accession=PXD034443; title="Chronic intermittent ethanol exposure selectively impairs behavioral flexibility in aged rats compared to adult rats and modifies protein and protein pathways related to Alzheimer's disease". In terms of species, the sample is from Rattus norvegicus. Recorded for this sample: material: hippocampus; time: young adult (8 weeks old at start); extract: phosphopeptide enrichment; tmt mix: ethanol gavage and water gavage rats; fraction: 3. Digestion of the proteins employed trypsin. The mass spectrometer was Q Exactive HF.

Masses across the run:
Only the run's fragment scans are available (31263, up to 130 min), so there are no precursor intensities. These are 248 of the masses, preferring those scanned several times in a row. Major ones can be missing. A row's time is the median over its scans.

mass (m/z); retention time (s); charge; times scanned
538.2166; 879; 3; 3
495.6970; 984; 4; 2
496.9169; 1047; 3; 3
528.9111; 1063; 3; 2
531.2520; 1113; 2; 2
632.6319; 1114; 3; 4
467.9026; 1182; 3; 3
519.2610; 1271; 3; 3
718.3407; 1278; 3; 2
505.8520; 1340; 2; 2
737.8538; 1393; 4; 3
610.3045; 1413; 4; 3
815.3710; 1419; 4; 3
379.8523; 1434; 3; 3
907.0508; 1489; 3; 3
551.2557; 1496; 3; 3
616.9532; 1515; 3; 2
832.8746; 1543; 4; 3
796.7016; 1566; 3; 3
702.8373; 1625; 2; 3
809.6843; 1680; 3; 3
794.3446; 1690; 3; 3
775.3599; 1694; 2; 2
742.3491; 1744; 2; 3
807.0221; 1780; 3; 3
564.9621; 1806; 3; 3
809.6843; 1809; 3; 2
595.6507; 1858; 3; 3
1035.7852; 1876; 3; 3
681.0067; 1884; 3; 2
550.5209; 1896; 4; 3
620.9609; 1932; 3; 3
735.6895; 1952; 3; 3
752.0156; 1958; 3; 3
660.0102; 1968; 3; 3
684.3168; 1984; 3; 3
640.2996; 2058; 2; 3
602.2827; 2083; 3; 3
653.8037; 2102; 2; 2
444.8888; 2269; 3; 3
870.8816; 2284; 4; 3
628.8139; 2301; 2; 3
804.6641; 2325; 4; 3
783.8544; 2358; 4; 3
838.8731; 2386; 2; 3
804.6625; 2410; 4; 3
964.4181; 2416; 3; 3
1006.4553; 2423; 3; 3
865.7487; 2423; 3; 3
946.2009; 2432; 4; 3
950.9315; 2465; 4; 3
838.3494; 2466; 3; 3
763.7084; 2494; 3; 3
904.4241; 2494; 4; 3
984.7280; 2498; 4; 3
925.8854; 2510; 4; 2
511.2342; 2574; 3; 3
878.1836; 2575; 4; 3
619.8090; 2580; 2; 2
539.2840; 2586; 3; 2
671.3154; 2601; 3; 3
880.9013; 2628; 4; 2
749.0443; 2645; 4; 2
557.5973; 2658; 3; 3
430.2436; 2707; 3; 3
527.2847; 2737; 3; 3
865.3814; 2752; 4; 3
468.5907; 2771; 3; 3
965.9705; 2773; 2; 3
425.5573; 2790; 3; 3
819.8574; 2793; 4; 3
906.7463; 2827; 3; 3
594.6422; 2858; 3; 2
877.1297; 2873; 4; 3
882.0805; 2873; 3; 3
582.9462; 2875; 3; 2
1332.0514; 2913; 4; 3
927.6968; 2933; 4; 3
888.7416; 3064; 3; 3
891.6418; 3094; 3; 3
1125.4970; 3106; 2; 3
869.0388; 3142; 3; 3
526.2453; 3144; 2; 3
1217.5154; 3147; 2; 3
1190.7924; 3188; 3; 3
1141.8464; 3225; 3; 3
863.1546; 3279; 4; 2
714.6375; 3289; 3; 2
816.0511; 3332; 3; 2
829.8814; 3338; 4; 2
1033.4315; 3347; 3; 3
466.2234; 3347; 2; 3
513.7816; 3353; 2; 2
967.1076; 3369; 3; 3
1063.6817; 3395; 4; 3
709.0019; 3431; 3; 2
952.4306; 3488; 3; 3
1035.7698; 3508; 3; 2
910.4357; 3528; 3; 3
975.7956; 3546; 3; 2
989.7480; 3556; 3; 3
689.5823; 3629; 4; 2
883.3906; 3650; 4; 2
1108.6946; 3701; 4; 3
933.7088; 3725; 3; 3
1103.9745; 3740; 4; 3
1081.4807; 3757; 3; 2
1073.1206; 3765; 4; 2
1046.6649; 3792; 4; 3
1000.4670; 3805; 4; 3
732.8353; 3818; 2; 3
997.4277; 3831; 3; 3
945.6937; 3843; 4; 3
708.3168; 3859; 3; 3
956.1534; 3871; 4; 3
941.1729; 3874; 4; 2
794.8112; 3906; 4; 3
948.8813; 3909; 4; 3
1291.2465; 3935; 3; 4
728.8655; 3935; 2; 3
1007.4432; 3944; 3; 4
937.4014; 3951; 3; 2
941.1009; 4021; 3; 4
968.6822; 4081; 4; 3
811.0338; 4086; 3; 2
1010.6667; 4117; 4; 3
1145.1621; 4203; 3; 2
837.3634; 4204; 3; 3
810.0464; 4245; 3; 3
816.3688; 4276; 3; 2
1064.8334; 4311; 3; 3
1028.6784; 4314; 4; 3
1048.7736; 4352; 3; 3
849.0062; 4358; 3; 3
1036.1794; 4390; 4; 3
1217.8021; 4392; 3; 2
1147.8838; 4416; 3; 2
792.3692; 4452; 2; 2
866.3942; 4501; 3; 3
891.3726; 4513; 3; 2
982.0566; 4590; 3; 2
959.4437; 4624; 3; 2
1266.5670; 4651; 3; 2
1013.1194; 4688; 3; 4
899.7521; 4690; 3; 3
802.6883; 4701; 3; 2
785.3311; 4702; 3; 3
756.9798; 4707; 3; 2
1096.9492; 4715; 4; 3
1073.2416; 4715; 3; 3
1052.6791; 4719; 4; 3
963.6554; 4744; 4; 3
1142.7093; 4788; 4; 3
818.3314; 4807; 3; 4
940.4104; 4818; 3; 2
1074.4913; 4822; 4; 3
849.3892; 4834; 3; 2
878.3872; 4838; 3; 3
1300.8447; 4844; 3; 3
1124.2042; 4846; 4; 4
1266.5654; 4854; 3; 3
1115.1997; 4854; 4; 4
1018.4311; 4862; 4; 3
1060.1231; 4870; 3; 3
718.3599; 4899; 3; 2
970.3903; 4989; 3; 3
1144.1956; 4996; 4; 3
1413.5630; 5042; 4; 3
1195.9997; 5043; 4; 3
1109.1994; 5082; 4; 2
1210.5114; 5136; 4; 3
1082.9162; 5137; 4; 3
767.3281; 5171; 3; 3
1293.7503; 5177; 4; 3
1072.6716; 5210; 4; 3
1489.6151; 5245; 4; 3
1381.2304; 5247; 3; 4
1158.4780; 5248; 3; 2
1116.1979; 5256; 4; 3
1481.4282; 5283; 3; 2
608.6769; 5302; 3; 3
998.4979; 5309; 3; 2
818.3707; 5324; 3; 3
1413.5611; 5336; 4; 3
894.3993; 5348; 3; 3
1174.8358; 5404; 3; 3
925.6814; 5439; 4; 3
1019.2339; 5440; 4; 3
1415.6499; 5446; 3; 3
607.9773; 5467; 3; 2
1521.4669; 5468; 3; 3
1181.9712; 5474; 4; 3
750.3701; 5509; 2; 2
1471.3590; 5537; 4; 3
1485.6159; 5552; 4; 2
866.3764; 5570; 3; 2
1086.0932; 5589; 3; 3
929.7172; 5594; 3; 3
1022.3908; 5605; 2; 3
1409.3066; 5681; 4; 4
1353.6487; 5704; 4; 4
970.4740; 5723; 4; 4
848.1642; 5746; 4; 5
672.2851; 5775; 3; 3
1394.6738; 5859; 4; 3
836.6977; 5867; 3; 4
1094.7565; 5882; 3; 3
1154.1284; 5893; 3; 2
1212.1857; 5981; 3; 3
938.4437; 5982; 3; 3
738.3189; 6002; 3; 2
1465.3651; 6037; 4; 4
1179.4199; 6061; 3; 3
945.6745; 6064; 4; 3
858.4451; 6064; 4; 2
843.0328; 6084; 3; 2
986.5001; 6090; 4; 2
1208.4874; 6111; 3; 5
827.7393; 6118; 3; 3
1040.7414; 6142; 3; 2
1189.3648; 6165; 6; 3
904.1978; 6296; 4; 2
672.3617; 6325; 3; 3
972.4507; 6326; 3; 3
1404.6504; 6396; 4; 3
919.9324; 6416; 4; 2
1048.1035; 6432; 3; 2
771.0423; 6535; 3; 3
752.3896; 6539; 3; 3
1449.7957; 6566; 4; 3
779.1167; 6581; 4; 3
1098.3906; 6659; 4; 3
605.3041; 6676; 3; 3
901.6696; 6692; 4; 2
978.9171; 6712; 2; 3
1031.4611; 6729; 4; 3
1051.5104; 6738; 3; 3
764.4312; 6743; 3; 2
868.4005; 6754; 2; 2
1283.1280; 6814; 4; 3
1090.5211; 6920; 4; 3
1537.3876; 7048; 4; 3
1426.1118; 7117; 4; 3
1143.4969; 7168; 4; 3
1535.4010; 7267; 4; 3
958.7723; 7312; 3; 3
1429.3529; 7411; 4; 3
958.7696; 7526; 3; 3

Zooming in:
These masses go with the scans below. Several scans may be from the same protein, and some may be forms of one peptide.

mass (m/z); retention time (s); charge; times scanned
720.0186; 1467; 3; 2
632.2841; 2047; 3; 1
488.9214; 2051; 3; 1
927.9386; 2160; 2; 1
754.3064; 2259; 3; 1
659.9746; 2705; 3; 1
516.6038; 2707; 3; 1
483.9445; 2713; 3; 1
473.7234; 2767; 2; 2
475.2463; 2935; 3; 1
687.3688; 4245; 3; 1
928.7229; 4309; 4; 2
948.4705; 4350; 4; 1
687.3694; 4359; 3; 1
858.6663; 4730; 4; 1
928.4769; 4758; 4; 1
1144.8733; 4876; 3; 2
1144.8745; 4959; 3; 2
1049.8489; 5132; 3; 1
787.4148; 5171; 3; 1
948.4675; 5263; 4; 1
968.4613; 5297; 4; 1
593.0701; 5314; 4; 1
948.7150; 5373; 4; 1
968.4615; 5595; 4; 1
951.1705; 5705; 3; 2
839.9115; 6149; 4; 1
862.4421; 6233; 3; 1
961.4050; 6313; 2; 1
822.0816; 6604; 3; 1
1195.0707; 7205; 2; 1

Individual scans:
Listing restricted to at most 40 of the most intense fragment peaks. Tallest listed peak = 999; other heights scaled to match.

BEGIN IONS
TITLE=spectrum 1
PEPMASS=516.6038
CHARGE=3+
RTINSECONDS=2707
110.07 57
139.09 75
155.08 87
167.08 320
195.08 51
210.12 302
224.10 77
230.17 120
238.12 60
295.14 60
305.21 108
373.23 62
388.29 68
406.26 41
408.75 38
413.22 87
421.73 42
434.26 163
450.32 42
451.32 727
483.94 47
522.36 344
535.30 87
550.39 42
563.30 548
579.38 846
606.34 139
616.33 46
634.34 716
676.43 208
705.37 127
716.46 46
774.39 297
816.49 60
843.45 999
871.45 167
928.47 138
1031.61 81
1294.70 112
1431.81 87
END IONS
Hits:
  [TMTpro]-EEAAS[Phospho]PGAK[TMTpro] (confidence 99%)
Protein: Transcription factor 20 (Tcf20, A0A8I5YBI4)
Peak labels:
| m/z | ion |
|---|---|
| 451.32 | y1 |
| 522.36 | y2 |
| 579.38 | y3 |
| 676.43 | y4 |
| 434.26 | b1 |
| 563.30 | b2 |
| 634.34 | b3 |
| 705.37 | b4 |
| 373.23 | y5-H3PO4^2 |
| 816.49 | y6-H3PO4 |
| 408.75 | y6-H3PO4^2 |
| 616.33 | b3-H2O |
| 774.39 | b5-H3PO4 |
| 871.45 | b6-H3PO4 |
| 928.47 | b7-H3PO4 |
| 406.26 | a1 |
| 535.30 | a2 |
| 606.34 | a3 |
| 483.94 | precursor-H3PO4^3 |
| 155.08 | internal PG |
| 305.21 | intact tag |

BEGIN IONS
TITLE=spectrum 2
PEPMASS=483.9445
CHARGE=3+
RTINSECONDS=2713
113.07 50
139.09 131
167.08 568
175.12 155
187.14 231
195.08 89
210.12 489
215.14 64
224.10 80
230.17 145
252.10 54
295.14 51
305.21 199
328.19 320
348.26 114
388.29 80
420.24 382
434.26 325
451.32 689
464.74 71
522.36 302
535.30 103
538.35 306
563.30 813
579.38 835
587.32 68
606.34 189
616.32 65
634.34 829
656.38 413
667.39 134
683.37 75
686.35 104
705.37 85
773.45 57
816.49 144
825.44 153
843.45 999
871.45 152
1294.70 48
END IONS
Against scan 1, this peptide measures about 97.98 Da lighter. The peaks in common include that scan's b1, b2, b3, b4, y1, y2 and y3.
Hits:
  [TMTpro]-EEAAS[Dehydrated]PGAK[TMTpro] (confidence 90%)
Protein: Transcription factor 20 (Tcf20, A0A8I5YBI4)
Peak labels:
| m/z | ion |
|---|---|
| 451.32 | y1 |
| 522.36 | y2 |
| 579.38 | y3 |
| 816.49 | y6 |
| 434.26 | b1 |
| 563.30 | b2 |
| 634.34 | b3 |
| 705.37 | b4 |
| 871.45 | b6 |
| 616.32 | b3-H2O |
| 535.30 | a2 |
| 606.34 | a3 |
| 843.45 | a6 |
| 139.09 | internal S[Dehydrated]P-CO |
| 167.08 | internal S[Dehydrated]P |
| 224.10 | internal S[Dehydrated]PG |
| 295.14 | internal AS[Dehydrated]PG |
| 305.21 | intact tag |

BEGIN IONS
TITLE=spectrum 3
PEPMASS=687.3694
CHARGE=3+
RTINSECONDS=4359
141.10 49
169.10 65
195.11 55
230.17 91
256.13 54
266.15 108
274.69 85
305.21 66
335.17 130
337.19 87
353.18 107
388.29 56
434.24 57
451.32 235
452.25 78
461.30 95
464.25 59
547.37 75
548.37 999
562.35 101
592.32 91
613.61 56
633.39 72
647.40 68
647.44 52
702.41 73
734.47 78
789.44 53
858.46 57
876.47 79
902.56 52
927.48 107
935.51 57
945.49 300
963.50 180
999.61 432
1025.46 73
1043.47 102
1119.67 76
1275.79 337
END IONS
Hits:
  [TMTpro]-GVTAS[Phospho]SSSPPASVPK[TMTpro] (confidence 60%)
  [TMTpro]-GVTASS[Phospho]SSPPASVPK[TMTpro] (confidence 25%)
  [TMTpro]-GVTASSSS[Phospho]PPASVPK[TMTpro] (confidence 5%)
  [TMTpro]-GVTASSS[Phospho]SPPASVPK[TMTpro] (confidence 5%)
The doubt is over which residue is modified.
Protein: Neural cell adhesion molecule 1 (Ncam1, A0A8I6ACD2)
Peak labels (top candidate):
| m/z | ion |
|---|---|
| 451.32 | y1 |
| 548.37 | y2 |
| 274.69 | y2^2 |
| 647.44 | y3 |
| 734.47 | y4 |
| 902.56 | y6 |
| 999.61 | y7 |
| 461.30 | b2 |
| 562.35 | b3 |
| 633.39 | b4 |
| 702.41 | b5-H3PO4 |
| 789.44 | b6-H3PO4 |
| 876.47 | b7-H3PO4 |
| 963.50 | b8-H3PO4 |
| 1043.47 | b8-H2O |
| 141.10 | internal PA-CO |
| 169.10 | internal PA |
| 195.11 | internal PP |
| 256.13 | internal PAS |
| 266.15 | internal PPA |
| 353.18 | internal SPPA |
| 452.25 | internal PPASV |
| 305.21 | intact tag |

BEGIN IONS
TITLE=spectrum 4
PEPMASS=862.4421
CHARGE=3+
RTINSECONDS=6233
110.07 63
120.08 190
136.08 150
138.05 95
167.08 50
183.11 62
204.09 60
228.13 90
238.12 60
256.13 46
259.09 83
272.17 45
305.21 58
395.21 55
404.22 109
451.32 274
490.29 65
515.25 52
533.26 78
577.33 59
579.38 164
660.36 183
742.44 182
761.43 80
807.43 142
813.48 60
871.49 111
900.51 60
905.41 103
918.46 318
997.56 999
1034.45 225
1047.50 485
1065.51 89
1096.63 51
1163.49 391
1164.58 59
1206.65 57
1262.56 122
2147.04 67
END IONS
Hits:
  [TMTpro]-NAST[Phospho]FEEVVQVPSAYQK[TMTpro] (confidence 90%)
  [TMTpro]-NAS[Phospho]TFEEVVQVPSAYQK[TMTpro] (confidence 5%)
The doubt is over which residue is modified.
Protein: Src substrate cortactin (Cttn, Q66HL2)
Peak labels (top candidate):
| m/z | ion |
|---|---|
| 451.32 | y1 |
| 579.38 | y2 |
| 742.44 | y3 |
| 813.48 | y4 |
| 900.51 | y5 |
| 997.56 | y6 |
| 1096.63 | y7 |
| 490.29 | b2 |
| 577.33 | b3 |
| 905.41 | b5 |
| 1034.45 | b6 |
| 1163.49 | b7 |
| 1262.56 | b8 |
| 660.36 | b4-H3PO4 |
| 807.43 | b5-H3PO4 |
| 1065.51 | b7-H3PO4 |
| 1164.58 | b8-H3PO4 |
| 228.13 | internal VQ |
| 238.12 | internal PSA-H2O |
| 256.13 | internal PSA |
| 259.09 | internal EE |
| 120.08 | imm. F |
| 136.08 | imm. Y |
| 305.21 | intact tag |

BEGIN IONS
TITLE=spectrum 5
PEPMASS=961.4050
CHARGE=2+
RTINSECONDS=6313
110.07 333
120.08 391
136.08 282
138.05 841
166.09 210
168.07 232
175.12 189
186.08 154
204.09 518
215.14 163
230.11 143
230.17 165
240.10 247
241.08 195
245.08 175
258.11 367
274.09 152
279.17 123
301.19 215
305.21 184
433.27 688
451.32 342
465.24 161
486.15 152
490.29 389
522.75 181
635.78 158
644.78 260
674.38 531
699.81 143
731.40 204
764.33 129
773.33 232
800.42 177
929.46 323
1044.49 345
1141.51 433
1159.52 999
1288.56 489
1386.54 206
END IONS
Hits:
  [TMTpro]-QGPSGS[Phospho]EDDEQELF (confidence 99%)
Protein: Sodium/hydrogen exchanger 8 (Slc9a8, Q4L208)
Peak labels:
| m/z | ion |
|---|---|
| 166.09 | y1 |
| 279.17 | y2 |
| 433.27 | b1 |
| 490.29 | b2 |
| 674.38 | b4 |
| 731.40 | b5 |
| 1386.54 | b10 |
| 800.42 | b6-H3PO4 |
| 929.46 | b7-H3PO4 |
| 1044.49 | b8-H3PO4 |
| 1159.52 | b9-H3PO4 |
| 1288.56 | b10-H3PO4 |
| 230.11 | internal EQ-CO |
| 240.10 | internal EQ-H2O |
| 245.08 | internal ED |
| 258.11 | internal EQ |
| 120.08 | imm. F |
| 305.21 | intact tag |

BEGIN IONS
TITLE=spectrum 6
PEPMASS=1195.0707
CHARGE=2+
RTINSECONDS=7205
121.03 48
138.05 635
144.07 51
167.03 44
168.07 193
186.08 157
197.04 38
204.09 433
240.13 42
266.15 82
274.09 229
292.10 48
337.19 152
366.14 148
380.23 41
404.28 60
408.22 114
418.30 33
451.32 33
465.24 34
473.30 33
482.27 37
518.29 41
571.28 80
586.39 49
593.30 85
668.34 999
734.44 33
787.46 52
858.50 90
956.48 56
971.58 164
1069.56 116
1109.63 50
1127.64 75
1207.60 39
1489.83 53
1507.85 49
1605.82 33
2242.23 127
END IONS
Hits:
  [TMTpro]-VS[Phospho]LSNALSS[Phospho]PTSLPPAAAGQG (confidence 50%)
  [TMTpro]-VS[Phospho]LSNALSSPTS[Phospho]LPPAAAGQG (confidence 25%)
  [TMTpro]-VS[Phospho]LSNALS[Phospho]SPTSLPPAAAGQG (confidence 5%)
The doubt is over which residue is modified.
Protein: Isoform WA of Plasma membrane calcium-transporting ATPase 2 (Atp2b2, P11506-2) (or a close relative), if the peptide is right
Peak labels (top candidate):
| m/z | ion |
|---|---|
| 668.34 | y8 |
| 404.28 | b1 |
| 571.28 | b2 |
| 956.48 | b6 |
| 1069.56 | b7 |
| 473.30 | b2-H3PO4 |
| 586.39 | b3-H3PO4 |
| 787.46 | b5-H3PO4 |
| 858.50 | b6-H3PO4 |
| 971.58 | b7-H3PO4 |
| 240.13 | internal PAA |
| 266.15 | internal PPA |
| 337.19 | internal PPAA |
| 408.22 | internal PPAAA |
| 465.24 | internal PPAAAG |

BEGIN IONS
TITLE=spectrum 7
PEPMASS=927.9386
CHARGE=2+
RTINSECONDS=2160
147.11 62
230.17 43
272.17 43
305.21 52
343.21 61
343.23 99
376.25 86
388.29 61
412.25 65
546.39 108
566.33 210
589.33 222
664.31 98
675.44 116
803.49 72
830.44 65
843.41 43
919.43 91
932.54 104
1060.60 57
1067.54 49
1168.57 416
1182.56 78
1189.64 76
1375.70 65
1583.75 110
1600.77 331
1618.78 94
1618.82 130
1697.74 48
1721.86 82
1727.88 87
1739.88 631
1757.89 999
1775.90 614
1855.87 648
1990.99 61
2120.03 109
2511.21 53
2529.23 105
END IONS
Hits:
  [TMTpro]-AGSS[Phospho]PTQGAQNEAPR (confidence 80%)
  [TMTpro]-AGS[Phospho]SPTQGAQNEAPR (confidence 10%)
The doubt is over which residue is modified.
Protein: Transcription factor 20 (Tcf20, A0A8I5YBI4)
Peak labels (top candidate):
| m/z | ion |
|---|---|
| 272.17 | y2 |
| 343.21 | y3 |
| 1168.57 | y11 |
| 376.25 | b1 |
| 589.33 | b4-H3PO4 |
| 919.43 | precursor-NH3^2 |
| 305.21 | intact tag |

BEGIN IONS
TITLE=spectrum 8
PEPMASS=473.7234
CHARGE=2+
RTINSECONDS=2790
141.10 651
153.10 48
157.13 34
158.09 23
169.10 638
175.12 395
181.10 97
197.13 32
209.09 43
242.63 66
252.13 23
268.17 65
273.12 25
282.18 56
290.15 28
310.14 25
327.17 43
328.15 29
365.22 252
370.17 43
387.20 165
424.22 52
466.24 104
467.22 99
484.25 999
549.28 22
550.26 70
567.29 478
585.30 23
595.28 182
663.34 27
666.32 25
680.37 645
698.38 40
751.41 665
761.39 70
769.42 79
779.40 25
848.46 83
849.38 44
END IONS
Hits: no peptide assigned

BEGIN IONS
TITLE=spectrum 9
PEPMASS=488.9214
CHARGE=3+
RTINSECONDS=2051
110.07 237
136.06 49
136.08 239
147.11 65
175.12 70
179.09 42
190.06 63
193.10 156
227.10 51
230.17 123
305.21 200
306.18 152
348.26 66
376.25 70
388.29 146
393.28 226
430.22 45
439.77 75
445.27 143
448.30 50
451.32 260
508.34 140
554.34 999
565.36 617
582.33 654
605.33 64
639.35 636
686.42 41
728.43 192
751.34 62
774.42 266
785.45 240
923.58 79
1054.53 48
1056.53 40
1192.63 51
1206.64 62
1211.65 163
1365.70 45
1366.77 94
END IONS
Hits:
  [TMTpro]-AS[Phospho]HGYGGK[TMTpro] (confidence 99%)
Protein: Src substrate cortactin (Cttn, Q66HL2)
Peak labels:
| m/z | ion |
|---|---|
| 451.32 | y1 |
| 508.34 | y2 |
| 565.36 | y3 |
| 728.43 | y4 |
| 785.45 | y5 |
| 376.25 | b1 |
| 445.27 | b2-H3PO4 |
| 582.33 | b3-H3PO4 |
| 639.35 | b4-H3PO4 |
| 430.22 | b6-H3PO4^2 |
| 348.26 | a1 |
| 110.07 | imm. H |
| 136.08 | imm. Y |
| 305.21 | intact tag |

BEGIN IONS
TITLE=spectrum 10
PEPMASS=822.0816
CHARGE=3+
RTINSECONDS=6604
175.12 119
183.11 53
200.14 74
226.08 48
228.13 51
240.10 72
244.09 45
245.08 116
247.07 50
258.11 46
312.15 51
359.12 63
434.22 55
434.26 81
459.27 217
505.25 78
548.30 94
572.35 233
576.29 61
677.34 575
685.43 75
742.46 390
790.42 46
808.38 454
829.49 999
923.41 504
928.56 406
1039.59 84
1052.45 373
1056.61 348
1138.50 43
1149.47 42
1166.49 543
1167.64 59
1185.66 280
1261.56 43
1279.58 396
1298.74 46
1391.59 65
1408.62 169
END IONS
Hits:
  [TMTpro]-ENEMDENLEQVSGIIGNLR (confidence 99%)
Protein: Synaptosomal-associated protein 25 (Snap25, P60881)
Peak labels:
| m/z | ion |
|---|---|
| 175.12 | y1 |
| 459.27 | y4 |
| 572.35 | y5 |
| 685.43 | y6 |
| 742.46 | y7 |
| 829.49 | y8 |
| 928.56 | y9 |
| 1056.61 | y10 |
| 1185.66 | y11 |
| 1298.74 | y12 |
| 434.26 | b1 |
| 548.30 | b2 |
| 677.34 | b3 |
| 808.38 | b4 |
| 923.41 | b5 |
| 1052.45 | b6 |
| 1166.49 | b7 |
| 1279.58 | b8 |
| 1408.62 | b9 |
| 1039.59 | y10-NH3 |
| 1167.64 | y11-H2O |
| 1149.47 | b7-NH3 |
| 1261.56 | b8-H2O |
| 1391.59 | b9-NH3 |
| 1138.50 | a7 |
| 200.14 | internal NL-CO |
| 226.08 | internal NE-H2O |
| 228.13 | internal NL |
| 240.10 | internal EQ-H2O |
| 244.09 | internal NE |
| 245.08 | internal DE |
| 247.07 | internal MD |
| 258.11 | internal EQ |
| 359.12 | internal DEN |

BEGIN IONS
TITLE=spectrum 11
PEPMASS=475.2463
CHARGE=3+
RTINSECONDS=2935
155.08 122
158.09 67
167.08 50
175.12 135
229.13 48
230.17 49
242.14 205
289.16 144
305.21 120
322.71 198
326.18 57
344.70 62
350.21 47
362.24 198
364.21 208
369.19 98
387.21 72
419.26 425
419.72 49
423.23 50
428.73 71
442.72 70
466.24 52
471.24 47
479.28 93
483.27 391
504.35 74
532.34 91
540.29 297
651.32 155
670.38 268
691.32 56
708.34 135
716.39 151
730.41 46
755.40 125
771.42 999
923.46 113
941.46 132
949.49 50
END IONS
Hits:
  [TMTpro]-GGT[Phospho]AGRGPGPGR (confidence 40%)
Protein: FERM domain containing kindlin 2 (Fermt2, A0A8I6G699), if the peptide is right
Peak labels:
| m/z | ion |
|---|---|
| 175.12 | y1 |
| 483.27 | y5 |
| 242.14 | y5^2 |
| 540.29 | y6 |
| 362.24 | b1 |
| 419.26 | b2 |
| 158.09 | y1-NH3 |
| 369.19 | y4-NH3 |
| 466.24 | y5-NH3 |
| 305.21 | intact tag |

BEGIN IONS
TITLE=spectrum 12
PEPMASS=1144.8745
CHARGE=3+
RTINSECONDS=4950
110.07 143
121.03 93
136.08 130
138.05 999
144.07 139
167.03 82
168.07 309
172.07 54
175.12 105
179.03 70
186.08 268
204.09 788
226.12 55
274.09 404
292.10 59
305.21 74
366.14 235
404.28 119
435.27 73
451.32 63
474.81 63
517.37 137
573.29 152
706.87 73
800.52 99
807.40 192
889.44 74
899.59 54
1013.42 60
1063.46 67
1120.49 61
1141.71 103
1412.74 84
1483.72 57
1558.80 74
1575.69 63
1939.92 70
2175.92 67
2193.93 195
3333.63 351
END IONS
Hits:
  [TMTpro]-VIPSVVIEPAS[Phospho]N[Deamidated]HEGEEHQETTTGTETR (confidence 90%)
Protein: Amphiphysin (Amph, O08838)
Peak labels:
| m/z | ion |
|---|---|
| 175.12 | y1 |
| 1575.69 | y14 |
| 404.28 | b1 |
| 517.37 | b2 |
| 800.52 | b5 |
| 899.59 | b6 |
| 1141.71 | b8 |
| 1013.42 | y18-H3PO4^2 |
| 2193.93 | y20-H3PO4 |
| 110.07 | imm. H |
| 305.21 | intact tag |

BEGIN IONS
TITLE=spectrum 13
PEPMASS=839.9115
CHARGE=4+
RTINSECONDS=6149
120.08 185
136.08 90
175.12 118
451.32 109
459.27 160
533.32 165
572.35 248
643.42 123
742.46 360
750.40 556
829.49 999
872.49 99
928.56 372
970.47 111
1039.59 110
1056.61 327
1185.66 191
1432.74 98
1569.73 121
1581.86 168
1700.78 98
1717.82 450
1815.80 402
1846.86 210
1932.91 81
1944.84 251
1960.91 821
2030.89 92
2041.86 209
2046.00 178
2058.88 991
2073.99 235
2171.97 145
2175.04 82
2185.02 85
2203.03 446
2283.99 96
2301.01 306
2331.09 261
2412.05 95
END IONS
Relative to scan 10, this peptide measures about 892.39 Da heavier. The peaks in common include scan 10's y1, y4, y5, y7, y8, y9, y10 and y11. Shifted by that mass: scan 10's b3 to 1569.73 (b10 here), b4 to 1700.78 (b11 here), b5 to 1815.80 (b12 here), b6 to 1944.84 (b13 here), b7 to 2058.88 (b14 here).
Hits:
  [TMTpro]-RVT[Phospho]NDARENEMDENLEQVSGIIGNLR (confidence 99%)
Protein: Synaptosomal-associated protein 25 (Snap25, P60881)
Peak labels:
| m/z | ion |
|---|---|
| 175.12 | y1 |
| 459.27 | y4 |
| 572.35 | y5 |
| 742.46 | y7 |
| 829.49 | y8 |
| 928.56 | y9 |
| 1056.61 | y10 |
| 1185.66 | y11 |
| 970.47 | b5 |
| 1569.73 | b10 |
| 1700.78 | b11 |
| 1815.80 | b12 |
| 1944.84 | b13 |
| 2058.88 | b14 |
| 2171.97 | b15 |
| 2301.01 | b16 |
| 1039.59 | y10-NH3 |
| 643.42 | b3-H3PO4 |
| 872.49 | b5-H3PO4 |
| 1717.82 | b12-H3PO4 |
| 1846.86 | b13-H3PO4 |
| 1960.91 | b14-H3PO4 |
| 2041.86 | b14-NH3 |
| 2073.99 | b15-H3PO4 |
| 2203.03 | b16-H3PO4 |
| 2283.99 | b16-NH3 |
| 2331.09 | b17-H3PO4 |
| 2412.05 | b17-NH3 |
| 2030.89 | a14 |

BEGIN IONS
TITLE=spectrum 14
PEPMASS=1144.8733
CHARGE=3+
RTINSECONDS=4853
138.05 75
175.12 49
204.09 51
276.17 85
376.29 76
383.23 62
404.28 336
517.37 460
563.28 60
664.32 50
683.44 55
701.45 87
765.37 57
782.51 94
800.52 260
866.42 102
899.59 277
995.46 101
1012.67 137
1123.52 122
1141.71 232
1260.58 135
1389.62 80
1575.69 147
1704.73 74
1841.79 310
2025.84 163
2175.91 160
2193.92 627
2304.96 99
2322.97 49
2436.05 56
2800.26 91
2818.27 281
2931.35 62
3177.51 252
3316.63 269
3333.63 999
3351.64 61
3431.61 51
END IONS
The same precursor as scan 12, but 2 min earlier. Recurring here: scan 12's b1, b2, b5, b6, b8, y1 and y14.
Hits:
  [TMTpro]-VIPSVVIEPAS[Phospho]N[Deamidated]HEGEEHQETTTGTETR (confidence 90%)
Protein: Amphiphysin (Amph, O08838)
Peak labels:
| m/z | ion |
|---|---|
| 175.12 | y1 |
| 276.17 | y2 |
| 563.28 | y5 |
| 664.32 | y6 |
| 765.37 | y7 |
| 866.42 | y8 |
| 995.46 | y9 |
| 1123.52 | y10 |
| 1260.58 | y11 |
| 1389.62 | y12 |
| 1575.69 | y14 |
| 1704.73 | y15 |
| 1841.79 | y16 |
| 404.28 | b1 |
| 517.37 | b2 |
| 701.45 | b4 |
| 800.52 | b5 |
| 899.59 | b6 |
| 1012.67 | b7 |
| 1141.71 | b8 |
| 2025.84 | y18-H3PO4 |
| 2193.92 | y20-H3PO4 |
| 2322.97 | y21-H3PO4 |
| 2436.05 | y22-H3PO4 |
| 2818.27 | y26-H3PO4 |
| 2931.35 | y27-H3PO4 |
| 683.44 | b4-H2O |
| 782.51 | b5-H2O |
| 376.29 | a1 |
| 383.23 | internal PSVV |

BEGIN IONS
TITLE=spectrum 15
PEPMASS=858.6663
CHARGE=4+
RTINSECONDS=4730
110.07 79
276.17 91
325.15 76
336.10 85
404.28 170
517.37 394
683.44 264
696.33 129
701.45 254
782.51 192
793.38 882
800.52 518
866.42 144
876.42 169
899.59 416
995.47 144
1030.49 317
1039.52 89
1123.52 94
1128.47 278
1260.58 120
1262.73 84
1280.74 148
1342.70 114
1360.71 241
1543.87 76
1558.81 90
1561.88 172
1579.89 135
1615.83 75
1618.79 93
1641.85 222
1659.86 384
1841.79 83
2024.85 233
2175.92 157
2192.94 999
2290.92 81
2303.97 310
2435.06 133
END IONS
Compared with scan 14, the neutral mass is about 0.96 Da lighter. Shared peaks include scan 14's b5, b6, y2, y8, y9, y10, y11 and y16.
Hits:
  [TMTpro]-VIPSVVIEPAS[Phospho]NHEGEEHQETTTGTETR (confidence 90%)
Protein: Amphiphysin (Amph, O08838)
Peak labels:
| m/z | ion |
|---|---|
| 276.17 | y2 |
| 866.42 | y8 |
| 995.47 | y9 |
| 1123.52 | y10 |
| 1260.58 | y11 |
| 1841.79 | y16 |
| 2290.92 | y20 |
| 404.28 | b1 |
| 517.37 | b2 |
| 701.45 | b4 |
| 800.52 | b5 |
| 899.59 | b6 |
| 2024.85 | y18-H3PO4 |
| 2192.94 | y20-H3PO4 |
| 2435.06 | y22-H3PO4 |
| 683.44 | b4-H2O |
| 782.51 | b5-H2O |
| 336.10 | internal PAS[Phospho] |
| 110.07 | imm. H |

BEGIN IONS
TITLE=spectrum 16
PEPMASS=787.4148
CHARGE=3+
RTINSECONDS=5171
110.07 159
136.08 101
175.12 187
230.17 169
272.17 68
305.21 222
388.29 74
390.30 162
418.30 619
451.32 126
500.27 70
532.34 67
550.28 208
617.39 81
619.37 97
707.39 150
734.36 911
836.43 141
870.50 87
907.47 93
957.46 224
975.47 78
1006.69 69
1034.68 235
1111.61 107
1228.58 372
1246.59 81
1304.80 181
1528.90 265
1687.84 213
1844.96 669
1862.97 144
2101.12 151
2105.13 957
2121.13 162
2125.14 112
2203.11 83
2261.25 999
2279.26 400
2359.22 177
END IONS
Hits:
  [TMTpro]-LPSK[TMTpro]PSS[Phospho]PGSPSPMFR (confidence 55%)
  [TMTpro]-LPSK[TMTpro]PSSPGS[Phospho]PSPMFR (confidence 25%)
  [TMTpro]-LPSK[TMTpro]PS[Phospho]SPGSPSPMFR (confidence 10%)
The doubt is over which residue is modified.
Protein: DENN domain containing 4A (Dennd4a, D4A518)
Peak labels (top candidate):
| m/z | ion |
|---|---|
| 175.12 | y1 |
| 550.28 | y4 |
| 734.36 | y6 |
| 975.47 | y9 |
| 418.30 | b1 |
| 1034.68 | b4 |
| 957.46 | y9-H2O |
| 1228.58 | y12-H3PO4 |
| 1844.96 | y15-H3PO4 |
| 1528.90 | b10-H3PO4 |
| 390.30 | a1 |
| 1006.69 | a4 |
| 617.39 | internal PSK[TMTpro] |
| 305.21 | intact tag |

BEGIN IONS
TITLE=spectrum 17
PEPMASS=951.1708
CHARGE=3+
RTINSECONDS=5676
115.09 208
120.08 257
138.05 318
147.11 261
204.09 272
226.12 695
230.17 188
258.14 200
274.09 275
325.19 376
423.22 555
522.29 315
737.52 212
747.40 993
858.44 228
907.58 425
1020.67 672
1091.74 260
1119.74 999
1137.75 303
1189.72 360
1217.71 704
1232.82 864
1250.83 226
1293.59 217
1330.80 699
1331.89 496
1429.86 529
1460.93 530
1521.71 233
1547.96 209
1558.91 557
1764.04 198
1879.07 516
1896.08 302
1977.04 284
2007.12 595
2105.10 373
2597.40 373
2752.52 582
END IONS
Hits:
  [TMTpro]-AEHSEK[TMTpro]LGERDDTIPPEYR at M+1 (confidence 60%)
  [TMTpro]-RPSAAERTPSPIATAMATTVTC[Carbamidomethyl]TR at M+1 (confidence 15%)
The fragments do not clearly separate these candidates.
Protein: Calpastatin (Cast, P27321), if the peptide is right
Peak labels (top candidate):
| m/z | ion |
|---|---|
| 858.44 | b5 |
| 2105.10 | y15-NH3 |

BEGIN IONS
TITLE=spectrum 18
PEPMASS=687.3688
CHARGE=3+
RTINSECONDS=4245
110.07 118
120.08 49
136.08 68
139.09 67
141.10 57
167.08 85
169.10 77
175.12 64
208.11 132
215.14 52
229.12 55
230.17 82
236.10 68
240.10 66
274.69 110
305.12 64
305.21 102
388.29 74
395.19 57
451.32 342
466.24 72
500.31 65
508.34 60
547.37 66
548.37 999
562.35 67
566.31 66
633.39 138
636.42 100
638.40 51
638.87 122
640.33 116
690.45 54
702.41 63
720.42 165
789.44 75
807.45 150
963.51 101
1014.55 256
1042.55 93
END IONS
Hits:
  [TMTpro]-GVTASSSS[Phospho]PPASVPK[TMTpro] (confidence 85%)
  [TMTpro]-GVTASSS[Phospho]SPPASVPK[TMTpro] (confidence 10%)
The doubt is over which residue is modified.
Protein: Neural cell adhesion molecule 1 (Ncam1, A0A8I6ACD2)
Peak labels (top candidate):
| m/z | ion |
|---|---|
| 451.32 | y1 |
| 548.37 | y2 |
| 274.69 | y2^2 |
| 500.31 | y7^2 |
| 562.35 | b3 |
| 633.39 | b4 |
| 720.42 | b5 |
| 807.45 | b6 |
| 702.41 | b5-H2O |
| 789.44 | b6-H2O |
| 963.51 | b8-H3PO4 |
| 141.10 | internal PA-CO |
| 169.10 | internal PA |
| 305.21 | intact tag |

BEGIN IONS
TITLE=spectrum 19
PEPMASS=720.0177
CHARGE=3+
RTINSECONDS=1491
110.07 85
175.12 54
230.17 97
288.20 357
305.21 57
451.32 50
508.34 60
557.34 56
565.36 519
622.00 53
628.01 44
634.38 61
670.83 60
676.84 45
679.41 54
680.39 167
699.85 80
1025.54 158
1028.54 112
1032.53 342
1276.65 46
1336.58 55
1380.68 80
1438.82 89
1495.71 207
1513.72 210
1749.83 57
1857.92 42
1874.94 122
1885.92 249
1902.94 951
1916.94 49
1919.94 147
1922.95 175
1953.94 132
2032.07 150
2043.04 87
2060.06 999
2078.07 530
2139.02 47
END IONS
Hits:
  [TMTpro]-T[Phospho]EEERTPNHDGGK[TMTpro] (confidence 45%)
  [TMTpro]-TEEERT[Phospho]PNHDGGK[TMTpro] (confidence 45%)
The doubt is over which residue is modified.
Protein: Neural cell adhesion molecule 1 (Ncam1, A0A8I6ACD2)
Peak labels (top candidate):
| m/z | ion |
|---|---|
| 451.32 | y1 |
| 508.34 | y2 |
| 565.36 | y3 |
| 680.39 | y4 |
| 1028.54 | y7 |
| 1032.53 | b6-H3PO4 |
| 1380.68 | b9-H3PO4 |
| 1495.71 | b10-H3PO4 |
| 110.07 | imm. H |
| 305.21 | intact tag |

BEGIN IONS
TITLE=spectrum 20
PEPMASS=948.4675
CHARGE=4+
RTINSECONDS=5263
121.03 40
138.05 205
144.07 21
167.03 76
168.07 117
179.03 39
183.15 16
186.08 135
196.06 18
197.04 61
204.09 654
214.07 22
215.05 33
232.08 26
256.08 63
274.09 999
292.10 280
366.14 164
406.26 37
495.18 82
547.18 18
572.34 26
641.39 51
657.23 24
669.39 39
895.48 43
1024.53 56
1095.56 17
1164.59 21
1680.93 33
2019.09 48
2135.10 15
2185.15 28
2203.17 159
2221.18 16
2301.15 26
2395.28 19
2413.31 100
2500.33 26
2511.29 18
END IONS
Hits:
  [TMTpro]-TPS[Phospho]PPEEASPLPSPTAS[Phospho]PNHTLAPASPAPVRPR (confidence 35%)
  [TMTpro]-TPS[Phospho]PPEEASPLPS[Phospho]PTASPNHTLAPASPAPVRPR (confidence 30%)
  [TMTpro]-TPS[Phospho]PPEEASPLPSPTASPNHTLAPAS[Phospho]PAPVRPR (confidence 10%)
  [TMTpro]-TPS[Phospho]PPEEASPLPSPT[Phospho]ASPNHTLAPASPAPVRPR (confidence 5%)
The doubt is over which residue is modified.
Protein: Amphiphysin (Amph, O08838)
Peak labels (top candidate):
| m/z | ion |
|---|---|
| 1680.93 | y16 |
| 2301.15 | y22 |
| 2511.29 | y24 |
| 406.26 | b1 |
| 2019.09 | y20-H3PO4 |
| 2203.17 | y22-H3PO4 |
| 2413.31 | y24-H3PO4 |
| 2500.33 | y25-H3PO4 |
| 572.34 | b3-H3PO4 |
| 669.39 | b4-H3PO4 |
| 895.48 | b6-H3PO4 |
| 1024.53 | b7-H3PO4 |
| 1095.56 | b8-H3PO4 |

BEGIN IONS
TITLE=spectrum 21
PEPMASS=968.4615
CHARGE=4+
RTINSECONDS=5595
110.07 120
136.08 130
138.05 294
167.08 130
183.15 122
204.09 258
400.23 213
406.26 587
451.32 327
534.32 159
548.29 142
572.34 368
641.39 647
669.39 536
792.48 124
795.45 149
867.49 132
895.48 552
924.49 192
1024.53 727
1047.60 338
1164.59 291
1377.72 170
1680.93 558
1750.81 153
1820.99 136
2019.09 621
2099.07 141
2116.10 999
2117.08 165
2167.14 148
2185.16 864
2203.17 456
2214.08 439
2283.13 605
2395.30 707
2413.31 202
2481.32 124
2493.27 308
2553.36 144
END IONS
Hits:
  [TMTpro]-TPS[Phospho]PPEEAS[Phospho]PLPSPTAS[Phospho]PNHTLAPASPAPVRPR (confidence 45%)
  [TMTpro]-TPS[Phospho]PPEEASPLPS[Phospho]PTAS[Phospho]PNHTLAPASPAPVRPR (confidence 40%)
The doubt is over which residue is modified.
Protein: Amphiphysin (Amph, O08838)
Peak labels (top candidate):
| m/z | ion |
|---|---|
| 792.48 | y7 |
| 1047.60 | y10 |
| 1680.93 | y16 |
| 2117.08 | y20 |
| 406.26 | b1 |
| 1820.99 | y18-H3PO4 |
| 2019.09 | y20-H3PO4 |
| 2203.17 | y22-H3PO4 |
| 2283.13 | y22-H2O |
| 2413.31 | y24-H3PO4 |
| 2493.27 | y24-H2O |
| 572.34 | b3-H3PO4 |
| 669.39 | b4-H3PO4 |
| 895.48 | b6-H3PO4 |
| 1024.53 | b7-H3PO4 |
| 110.07 | imm. H |

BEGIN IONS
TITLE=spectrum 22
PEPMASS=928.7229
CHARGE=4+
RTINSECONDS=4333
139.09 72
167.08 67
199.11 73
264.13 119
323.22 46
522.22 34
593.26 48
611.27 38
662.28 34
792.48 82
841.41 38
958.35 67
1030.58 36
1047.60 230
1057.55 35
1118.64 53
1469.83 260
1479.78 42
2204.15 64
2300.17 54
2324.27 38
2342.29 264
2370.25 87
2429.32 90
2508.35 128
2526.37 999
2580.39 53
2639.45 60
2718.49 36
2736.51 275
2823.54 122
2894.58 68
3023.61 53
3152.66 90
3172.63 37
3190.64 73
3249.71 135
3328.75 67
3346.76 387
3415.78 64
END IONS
Hits:
  [TMTpro]-TPS[Phospho]PPEEASPLPSPTASPNHTLAPASPAPVRPR at M+1 (confidence 25%)
  [TMTpro]-T[Phospho]PSPPEEASPLPSPTASPNHTLAPASPAPVRPR at M+1 (confidence 15%)
  [TMTpro]-TPSPPEEAS[Phospho]PLPSPTASPNHTLAPASPAPVRPR at M+1 (confidence 10%)
  [TMTpro]-TPSPPEEASPLPSPT[Phospho]ASPN[Deamidated]HTLAPASPAPVRPR (confidence 10%)
Protein: Amphiphysin (Amph, O08838), if the peptide is right
Peak labels (top candidate):
| m/z | ion |
|---|---|
| 792.48 | y7 |
| 1047.60 | y10 |
| 1118.64 | y11 |
| 1469.83 | y14 |
| 1030.58 | y10-NH3 |
| 2204.15 | y22-NH3 |
| 3023.61 | y30-H2O |

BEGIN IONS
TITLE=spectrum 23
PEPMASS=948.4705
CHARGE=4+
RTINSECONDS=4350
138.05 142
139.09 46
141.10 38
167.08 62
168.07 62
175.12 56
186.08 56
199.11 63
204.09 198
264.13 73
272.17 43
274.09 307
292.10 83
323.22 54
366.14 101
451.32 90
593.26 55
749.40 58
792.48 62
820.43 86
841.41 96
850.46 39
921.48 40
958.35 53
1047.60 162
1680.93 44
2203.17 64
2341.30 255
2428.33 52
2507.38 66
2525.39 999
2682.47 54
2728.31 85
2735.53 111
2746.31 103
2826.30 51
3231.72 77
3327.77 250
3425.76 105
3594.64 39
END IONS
Hits:
  [TMTpro]-TPS[Phospho]PPEEASPLPSPTAS[Phospho]PNHTLAPASPAPVRPR (confidence 15%)
  [TMTpro]-TPS[Phospho]PPEEASPLPS[Phospho]PTASPNHTLAPASPAPVRPR (confidence 15%)
  [TMTpro]-TPS[Phospho]PPEEAS[Phospho]PLPSPTASPNHTLAPASPAPVRPR (confidence 5%)
  [TMTpro]-T[Phospho]PSPPEEASPLPSPTAS[Phospho]PNHTLAPASPAPVRPR (confidence 5%)
The doubt is over which residue is modified.
Protein: Amphiphysin (Amph, O08838), if the peptide is right
Peak labels (top candidate):
| m/z | ion |
|---|---|
| 175.12 | y1 |
| 272.17 | y2 |
| 792.48 | y7 |
| 1047.60 | y10 |
| 1680.93 | y16 |
| 2203.17 | y22-H3PO4 |

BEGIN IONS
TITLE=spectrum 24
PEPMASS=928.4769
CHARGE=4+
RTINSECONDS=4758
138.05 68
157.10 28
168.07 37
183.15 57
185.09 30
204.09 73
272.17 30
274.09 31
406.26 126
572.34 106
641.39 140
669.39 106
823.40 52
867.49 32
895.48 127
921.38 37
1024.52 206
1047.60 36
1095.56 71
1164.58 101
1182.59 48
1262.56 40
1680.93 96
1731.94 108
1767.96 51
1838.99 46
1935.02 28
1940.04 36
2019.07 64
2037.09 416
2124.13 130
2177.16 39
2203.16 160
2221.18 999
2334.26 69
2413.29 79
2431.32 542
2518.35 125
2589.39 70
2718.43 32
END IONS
Hits:
  [TMTpro]-TPS[Phospho]PPEEASPLPSPTASPNHTLAPASPAPVRPR (confidence 95%)
Protein: Amphiphysin (Amph, O08838)
Peak labels:
| m/z | ion |
|---|---|
| 272.17 | y2 |
| 1047.60 | y10 |
| 1680.93 | y16 |
| 1767.96 | y17 |
| 1838.99 | y18 |
| 1940.04 | y19 |
| 2037.09 | y20 |
| 2124.13 | y21 |
| 2221.18 | y22 |
| 2334.26 | y23 |
| 2431.32 | y24 |
| 2518.35 | y25 |
| 2589.39 | y26 |
| 2718.43 | y27 |
| 406.26 | b1 |
| 2019.07 | y20-H2O |
| 2203.16 | y22-H2O |
| 2413.29 | y24-H2O |
| 572.34 | b3-H3PO4 |
| 669.39 | b4-H3PO4 |
| 895.48 | b6-H3PO4 |
| 1024.52 | b7-H3PO4 |
| 1095.56 | b8-H3PO4 |
| 1182.59 | b9-H3PO4 |
| 1262.56 | b9-H2O |
| 157.10 | internal SP-CO |
| 185.09 | internal SP |

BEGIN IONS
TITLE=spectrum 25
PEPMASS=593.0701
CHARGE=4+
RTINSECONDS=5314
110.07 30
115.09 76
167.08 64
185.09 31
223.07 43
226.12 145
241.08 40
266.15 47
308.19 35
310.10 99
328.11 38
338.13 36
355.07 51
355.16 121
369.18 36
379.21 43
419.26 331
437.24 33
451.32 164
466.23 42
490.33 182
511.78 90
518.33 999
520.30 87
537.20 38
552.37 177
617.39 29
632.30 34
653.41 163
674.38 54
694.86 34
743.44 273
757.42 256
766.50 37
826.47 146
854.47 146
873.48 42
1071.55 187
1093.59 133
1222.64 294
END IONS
Hits:
  [TMTpro]-ASGPGT[Phospho]PPAAEPSVLTTK[TMTpro] (confidence 99%)
Protein: Receptor tyrosine-protein kinase erbB-3 (Erbb3, Q62799)
Peak labels:
| m/z | ion |
|---|---|
| 451.32 | y1 |
| 552.37 | y2 |
| 653.41 | y3 |
| 766.50 | y4 |
| 520.30 | b3 |
| 674.38 | b5 |
| 757.42 | b6-H3PO4 |
| 854.47 | b7-H3PO4 |
| 1093.59 | b10-H3PO4 |
| 1222.64 | b11-H3PO4 |
| 266.15 | internal PPA |
| 369.18 | internal PAAE |
| 466.23 | internal PPAAE |

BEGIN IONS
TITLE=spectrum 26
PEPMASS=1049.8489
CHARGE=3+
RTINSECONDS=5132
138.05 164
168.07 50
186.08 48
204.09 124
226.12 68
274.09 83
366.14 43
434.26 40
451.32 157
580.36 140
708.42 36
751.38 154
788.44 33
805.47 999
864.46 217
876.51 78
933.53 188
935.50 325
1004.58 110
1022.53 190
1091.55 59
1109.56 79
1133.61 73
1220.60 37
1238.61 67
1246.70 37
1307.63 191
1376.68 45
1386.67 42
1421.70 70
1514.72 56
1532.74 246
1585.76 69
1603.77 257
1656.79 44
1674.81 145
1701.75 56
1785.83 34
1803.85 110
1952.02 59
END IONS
Hits:
  [TMTpro]-ESTELASSES[Phospho]PQAAELEAGAPQEK[TMTpro] (confidence 99%)
Protein: Amphiphysin (Amph, O08838)
Peak labels:
| m/z | ion |
|---|---|
| 451.32 | y1 |
| 580.36 | y2 |
| 708.42 | y3 |
| 805.47 | y4 |
| 876.51 | y5 |
| 933.53 | y6 |
| 1004.58 | y7 |
| 1133.61 | y8 |
| 1246.70 | y9 |
| 434.26 | b1 |
| 751.38 | b4 |
| 864.46 | b5 |
| 935.50 | b6 |
| 1022.53 | b7 |
| 1109.56 | b8 |
| 1238.61 | b9 |
| 1701.75 | b13 |
| 788.44 | y4-NH3 |
| 1091.55 | b8-H2O |
| 1220.60 | b9-H2O |
| 1307.63 | b10-H3PO4 |
| 1532.74 | b12-H3PO4 |
| 1603.77 | b13-H3PO4 |
| 1674.81 | b14-H3PO4 |
| 1803.85 | b15-H3PO4 |
| 226.12 | internal PQ |

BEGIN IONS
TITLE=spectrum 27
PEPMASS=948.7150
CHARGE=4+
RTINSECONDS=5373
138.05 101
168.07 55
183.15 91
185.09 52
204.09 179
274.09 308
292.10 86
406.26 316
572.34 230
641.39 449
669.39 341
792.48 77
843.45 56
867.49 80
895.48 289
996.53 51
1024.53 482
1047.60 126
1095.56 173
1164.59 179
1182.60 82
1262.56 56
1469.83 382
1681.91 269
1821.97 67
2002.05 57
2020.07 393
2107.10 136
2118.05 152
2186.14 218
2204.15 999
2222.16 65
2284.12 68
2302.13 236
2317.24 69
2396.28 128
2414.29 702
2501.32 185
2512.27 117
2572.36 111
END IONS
Relative to scan 24, this peptide measures about 80.95 Da heavier. Recurring here: that scan's b1 and y10. Moved by the same mass: scan 24's y22 to 2302.13, y24 to 2512.27.
Hits:
  [TMTpro]-TPS[Phospho]PPEEASPLPS[Phospho]PTASPN[Deamidated]HTLAPASPAPVRPR (confidence 90%)
Protein: Amphiphysin (Amph, O08838)
Peak labels:
| m/z | ion |
|---|---|
| 792.48 | y7 |
| 1047.60 | y10 |
| 1469.83 | y14 |
| 1681.91 | y16 |
| 2302.13 | y22 |
| 2512.27 | y24 |
| 406.26 | b1 |
| 1821.97 | y18-H2O |
| 2020.07 | y20-H2O |
| 2107.10 | y21-H3PO4 |
| 2204.15 | y22-H3PO4 |
| 2284.12 | y22-H2O |
| 2317.24 | y23-H3PO4 |
| 2414.29 | y24-H3PO4 |
| 2501.32 | y25-H3PO4 |
| 2572.36 | y26-H3PO4 |
| 572.34 | b3-H3PO4 |
| 669.39 | b4-H3PO4 |
| 895.48 | b6-H3PO4 |
| 1024.53 | b7-H3PO4 |
| 1095.56 | b8-H3PO4 |
| 1182.60 | b9-H3PO4 |
| 1262.56 | b9-H2O |
| 185.09 | internal SP |

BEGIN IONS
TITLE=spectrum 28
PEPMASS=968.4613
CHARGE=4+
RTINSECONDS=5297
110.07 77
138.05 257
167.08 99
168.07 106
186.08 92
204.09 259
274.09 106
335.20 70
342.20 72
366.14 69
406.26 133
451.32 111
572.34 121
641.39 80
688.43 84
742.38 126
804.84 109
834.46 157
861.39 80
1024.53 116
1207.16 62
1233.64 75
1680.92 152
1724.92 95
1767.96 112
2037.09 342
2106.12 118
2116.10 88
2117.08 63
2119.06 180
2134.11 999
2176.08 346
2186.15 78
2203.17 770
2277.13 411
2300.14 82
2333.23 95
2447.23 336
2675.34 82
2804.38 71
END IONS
Against scan 24, the neutral mass is about 159.94 Da heavier. The peaks in common include that scan's b1, y16, y17 and y20.
Hits:
  [TMTpro]-TPS[Phospho]PPEEAS[Phospho]PLPS[Phospho]PTASPNHTLAPASPAPVRPR (confidence 80%)
Protein: Amphiphysin (Amph, O08838), if the peptide is right
Peak labels:
| m/z | ion |
|---|---|
| 1680.92 | y16 |
| 1767.96 | y17 |
| 2037.09 | y20 |
| 406.26 | b1 |
| 2106.12 | y21-H3PO4 |
| 2203.17 | y22-H3PO4 |
| 1207.16 | y24-H3PO4^2 |
| 572.34 | b3-H3PO4 |
| 1024.53 | b7-H3PO4 |
| 110.07 | imm. H |

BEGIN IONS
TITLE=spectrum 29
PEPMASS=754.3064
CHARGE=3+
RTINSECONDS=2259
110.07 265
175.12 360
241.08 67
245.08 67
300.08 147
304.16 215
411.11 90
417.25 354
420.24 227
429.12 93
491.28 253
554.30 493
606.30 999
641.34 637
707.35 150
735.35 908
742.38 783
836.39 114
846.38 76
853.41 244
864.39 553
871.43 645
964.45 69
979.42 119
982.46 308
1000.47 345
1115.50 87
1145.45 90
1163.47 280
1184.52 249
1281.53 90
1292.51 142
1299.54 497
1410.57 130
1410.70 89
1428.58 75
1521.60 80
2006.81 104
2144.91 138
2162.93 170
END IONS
Hits:
  [TMTpro]-DADEEDS[Phospho]DEETSHLER (confidence 99%)
Protein: Mitochondrial transcription rescue factor 1 (Mtres1, A0A8I6A8Y4)
Peak labels:
| m/z | ion |
|---|---|
| 175.12 | y1 |
| 304.16 | y2 |
| 417.25 | y3 |
| 554.30 | y4 |
| 641.34 | y5 |
| 742.38 | y6 |
| 871.43 | y7 |
| 1000.47 | y8 |
| 1115.50 | y9 |
| 420.24 | b1 |
| 491.28 | b2 |
| 606.30 | b3 |
| 735.35 | b4 |
| 864.39 | b5 |
| 979.42 | b6 |
| 853.41 | y7-H2O |
| 982.46 | y8-H2O |
| 1184.52 | y10-H3PO4 |
| 1299.54 | y11-H3PO4 |
| 1428.58 | y12-H3PO4 |
| 846.38 | b5-H2O |
| 1163.47 | b8-H3PO4 |
| 1292.51 | b9-H3PO4 |
| 707.35 | a4 |
| 836.39 | a5 |
| 245.08 | internal DE |
| 110.07 | imm. H |

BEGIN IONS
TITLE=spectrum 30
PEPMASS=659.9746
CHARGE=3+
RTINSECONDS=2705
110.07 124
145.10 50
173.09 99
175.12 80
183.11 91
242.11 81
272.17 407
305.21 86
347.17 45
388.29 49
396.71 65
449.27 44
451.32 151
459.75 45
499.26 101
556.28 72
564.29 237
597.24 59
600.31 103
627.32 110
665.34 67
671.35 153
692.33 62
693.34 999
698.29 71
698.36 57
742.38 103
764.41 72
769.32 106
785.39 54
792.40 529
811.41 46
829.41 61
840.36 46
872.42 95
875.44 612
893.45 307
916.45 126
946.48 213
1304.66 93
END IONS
Hits:
  [TMTpro]-GSDEVTASSAATGTS[Phospho]PR (confidence 95%)
Protein: Calpastatin (Cast, P27321)
Peak labels:
| m/z | ion |
|---|---|
| 175.12 | y1 |
| 272.17 | y2 |
| 597.24 | y5 |
| 698.29 | y6 |
| 769.32 | y7 |
| 840.36 | y8 |
| 449.27 | b2 |
| 564.29 | b3 |
| 693.34 | b4 |
| 792.40 | b5 |
| 893.45 | b6 |
| 499.26 | y5-H3PO4 |
| 600.31 | y6-H3PO4 |
| 671.35 | y7-H3PO4 |
| 742.38 | y8-H3PO4 |
| 829.41 | y9-H3PO4 |
| 916.45 | y10-H3PO4 |
| 875.44 | b6-H2O |
| 946.48 | b7-H2O |
| 665.34 | a4 |
| 764.41 | a5 |
| 627.32 | precursor-H3PO4^3 |
| 145.10 | internal TA-CO |
| 173.09 | internal TA |
| 305.21 | intact tag |

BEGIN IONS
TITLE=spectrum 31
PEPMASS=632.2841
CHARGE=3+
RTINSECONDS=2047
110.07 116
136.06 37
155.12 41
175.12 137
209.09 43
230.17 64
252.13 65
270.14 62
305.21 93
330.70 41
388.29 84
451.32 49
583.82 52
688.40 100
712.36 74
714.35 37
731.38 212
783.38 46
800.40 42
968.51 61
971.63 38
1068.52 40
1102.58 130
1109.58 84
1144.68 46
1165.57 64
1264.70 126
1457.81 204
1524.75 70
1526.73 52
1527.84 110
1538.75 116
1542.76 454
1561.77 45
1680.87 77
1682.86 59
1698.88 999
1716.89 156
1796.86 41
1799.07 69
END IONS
Hits:
  [TMTpro]-ASVS[Phospho]GPNS[Phospho]PSESRR (confidence 50%)
  [TMTpro]-AS[Phospho]VSGPNS[Phospho]PSESRR (confidence 40%)
The doubt is over which residue is modified.
Protein: RING-type E3 ubiquitin transferase (Mid2, A0A0G2JWJ3)
Peak labels (top candidate):
| m/z | ion |
|---|---|
| 175.12 | y1 |
| 731.38 | y6 |
| 714.35 | y6-NH3 |
| 800.40 | y7-H3PO4 |
| 1068.52 | y10-H3PO4 |
| 688.40 | b5-H3PO4 |
| 305.21 | intact tag |

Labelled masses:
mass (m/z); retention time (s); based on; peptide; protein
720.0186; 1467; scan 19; [TMTpro]-T[Phospho]EEERTPNHDGGK[TMTpro] (site uncertain); Ncam1
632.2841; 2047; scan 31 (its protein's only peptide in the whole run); [TMTpro]-ASVS[Phospho]GPNS[Phospho]PSESRR (site uncertain); Mid2 (rests on one peptide)
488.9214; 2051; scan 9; [TMTpro]-AS[Phospho]HGYGGK[TMTpro]; Cttn
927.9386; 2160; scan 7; [TMTpro]-AGSS[Phospho]PTQGAQNEAPR (site uncertain); Tcf20
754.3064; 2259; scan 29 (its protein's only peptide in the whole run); [TMTpro]-DADEEDS[Phospho]DEETSHLER; Mtres1 (rests on one peptide)
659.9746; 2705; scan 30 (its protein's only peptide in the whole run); [TMTpro]-GSDEVTASSAATGTS[Phospho]PR; Cast (rests on one peptide)
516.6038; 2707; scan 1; [TMTpro]-EEAAS[Phospho]PGAK[TMTpro]; Tcf20
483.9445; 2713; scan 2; [TMTpro]-EEAAS[Dehydrated]PGAK[TMTpro]; Tcf20
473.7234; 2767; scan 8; no label; -
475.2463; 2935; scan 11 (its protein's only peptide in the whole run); [TMTpro]-GGT[Phospho]AGRGPGPGR (only a guess); Fermt2, if the peptide is right (rests on one peptide)
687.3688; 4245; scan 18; [TMTpro]-GVTASSSS[Phospho]PPASVPK[TMTpro] (site uncertain); Ncam1
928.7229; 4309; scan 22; [TMTpro]-TPS[Phospho]PPEEASPLPSPTASPNHTLAPASPAPVRPR at M+1 (only a guess); Amph, if the peptide is right
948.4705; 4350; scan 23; [TMTpro]-TPS[Phospho]PPEEASPLPSPTAS[Phospho]PNHTLAPASPAPVRPR (only a guess); Amph, if the peptide is right
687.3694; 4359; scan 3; [TMTpro]-GVTAS[Phospho]SSSPPASVPK[TMTpro] (site uncertain); Ncam1
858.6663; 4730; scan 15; [TMTpro]-VIPSVVIEPAS[Phospho]NHEGEEHQETTTGTETR; Amph
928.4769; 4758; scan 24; [TMTpro]-TPS[Phospho]PPEEASPLPSPTASPNHTLAPASPAPVRPR; Amph
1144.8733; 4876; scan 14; [TMTpro]-VIPSVVIEPAS[Phospho]N[Deamidated]HEGEEHQETTTGTETR; Amph
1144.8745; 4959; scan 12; [TMTpro]-VIPSVVIEPAS[Phospho]N[Deamidated]HEGEEHQETTTGTETR; Amph
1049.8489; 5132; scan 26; [TMTpro]-ESTELASSES[Phospho]PQAAELEAGAPQEK[TMTpro]; Amph
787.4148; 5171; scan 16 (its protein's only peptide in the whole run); [TMTpro]-LPSK[TMTpro]PSS[Phospho]PGSPSPMFR (site uncertain); Dennd4a (rests on one peptide)
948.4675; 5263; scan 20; [TMTpro]-TPS[Phospho]PPEEASPLPSPTAS[Phospho]PNHTLAPASPAPVRPR (site uncertain); Amph
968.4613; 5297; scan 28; [TMTpro]-TPS[Phospho]PPEEAS[Phospho]PLPS[Phospho]PTASPNHTLAPASPAPVRPR (uncertain); Amph, if the peptide is right
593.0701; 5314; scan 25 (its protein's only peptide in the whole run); [TMTpro]-ASGPGT[Phospho]PPAAEPSVLTTK[TMTpro]; Erbb3 (rests on one peptide)
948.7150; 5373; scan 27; [TMTpro]-TPS[Phospho]PPEEASPLPS[Phospho]PTASPN[Deamidated]HTLAPASPAPVRPR; Amph
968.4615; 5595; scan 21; [TMTpro]-TPS[Phospho]PPEEAS[Phospho]PLPSPTAS[Phospho]PNHTLAPASPAPVRPR (site uncertain); Amph
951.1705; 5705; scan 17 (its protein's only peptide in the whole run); [TMTpro]-AEHSEK[TMTpro]LGERDDTIPPEYR at M+1 (uncertain); Cast, if the peptide is right (rests on one peptide)
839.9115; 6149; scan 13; [TMTpro]-RVT[Phospho]NDARENEMDENLEQVSGIIGNLR; Snap25
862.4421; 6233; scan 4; [TMTpro]-NAST[Phospho]FEEVVQVPSAYQK[TMTpro] (site uncertain); Cttn
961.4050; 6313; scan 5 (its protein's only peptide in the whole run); [TMTpro]-QGPSGS[Phospho]EDDEQELF; Slc9a8 (rests on one peptide)
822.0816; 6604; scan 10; [TMTpro]-ENEMDENLEQVSGIIGNLR; Snap25
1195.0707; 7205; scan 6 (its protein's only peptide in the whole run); [TMTpro]-VS[Phospho]LSNALSS[Phospho]PTSLPPAAAGQG (uncertain); Atp2b2 (or a close relative), if the peptide is right (rests on one peptide)

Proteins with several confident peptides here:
- Scans 1, 2 and 7: 2 peptides of Transcription factor 20 (Tcf20, A0A8I5YBI4). These scans cover residues 589-603 and 612-620 of its 1992 residues.
- Scans 3, 18 and 19: 2 peptides of Neural cell adhesion molecule 1 (Ncam1, A0A8I6ACD2). These scans cover residues 783-795 and 880-894 of its 1119 residues.
- Scans 4 and 9: 2 peptides of Src substrate cortactin (Cttn, Q66HL2). These scans cover residues 80-87 and 283-299 of its 509 residues.
- Scans 10 and 13: 2 peptides of Synaptosomal-associated protein 25 (Snap25, P60881). These scans cover residues 136-161 of its 206 residues.
- Scans 12, 14, 15, 20, 21, 24, 26 and 27: 3 peptides of Amphiphysin (Amph, O08838). These scans cover residues 260-292 and 505-556 of its 683 residues. Scans 22, 23 and 28 may belong here too.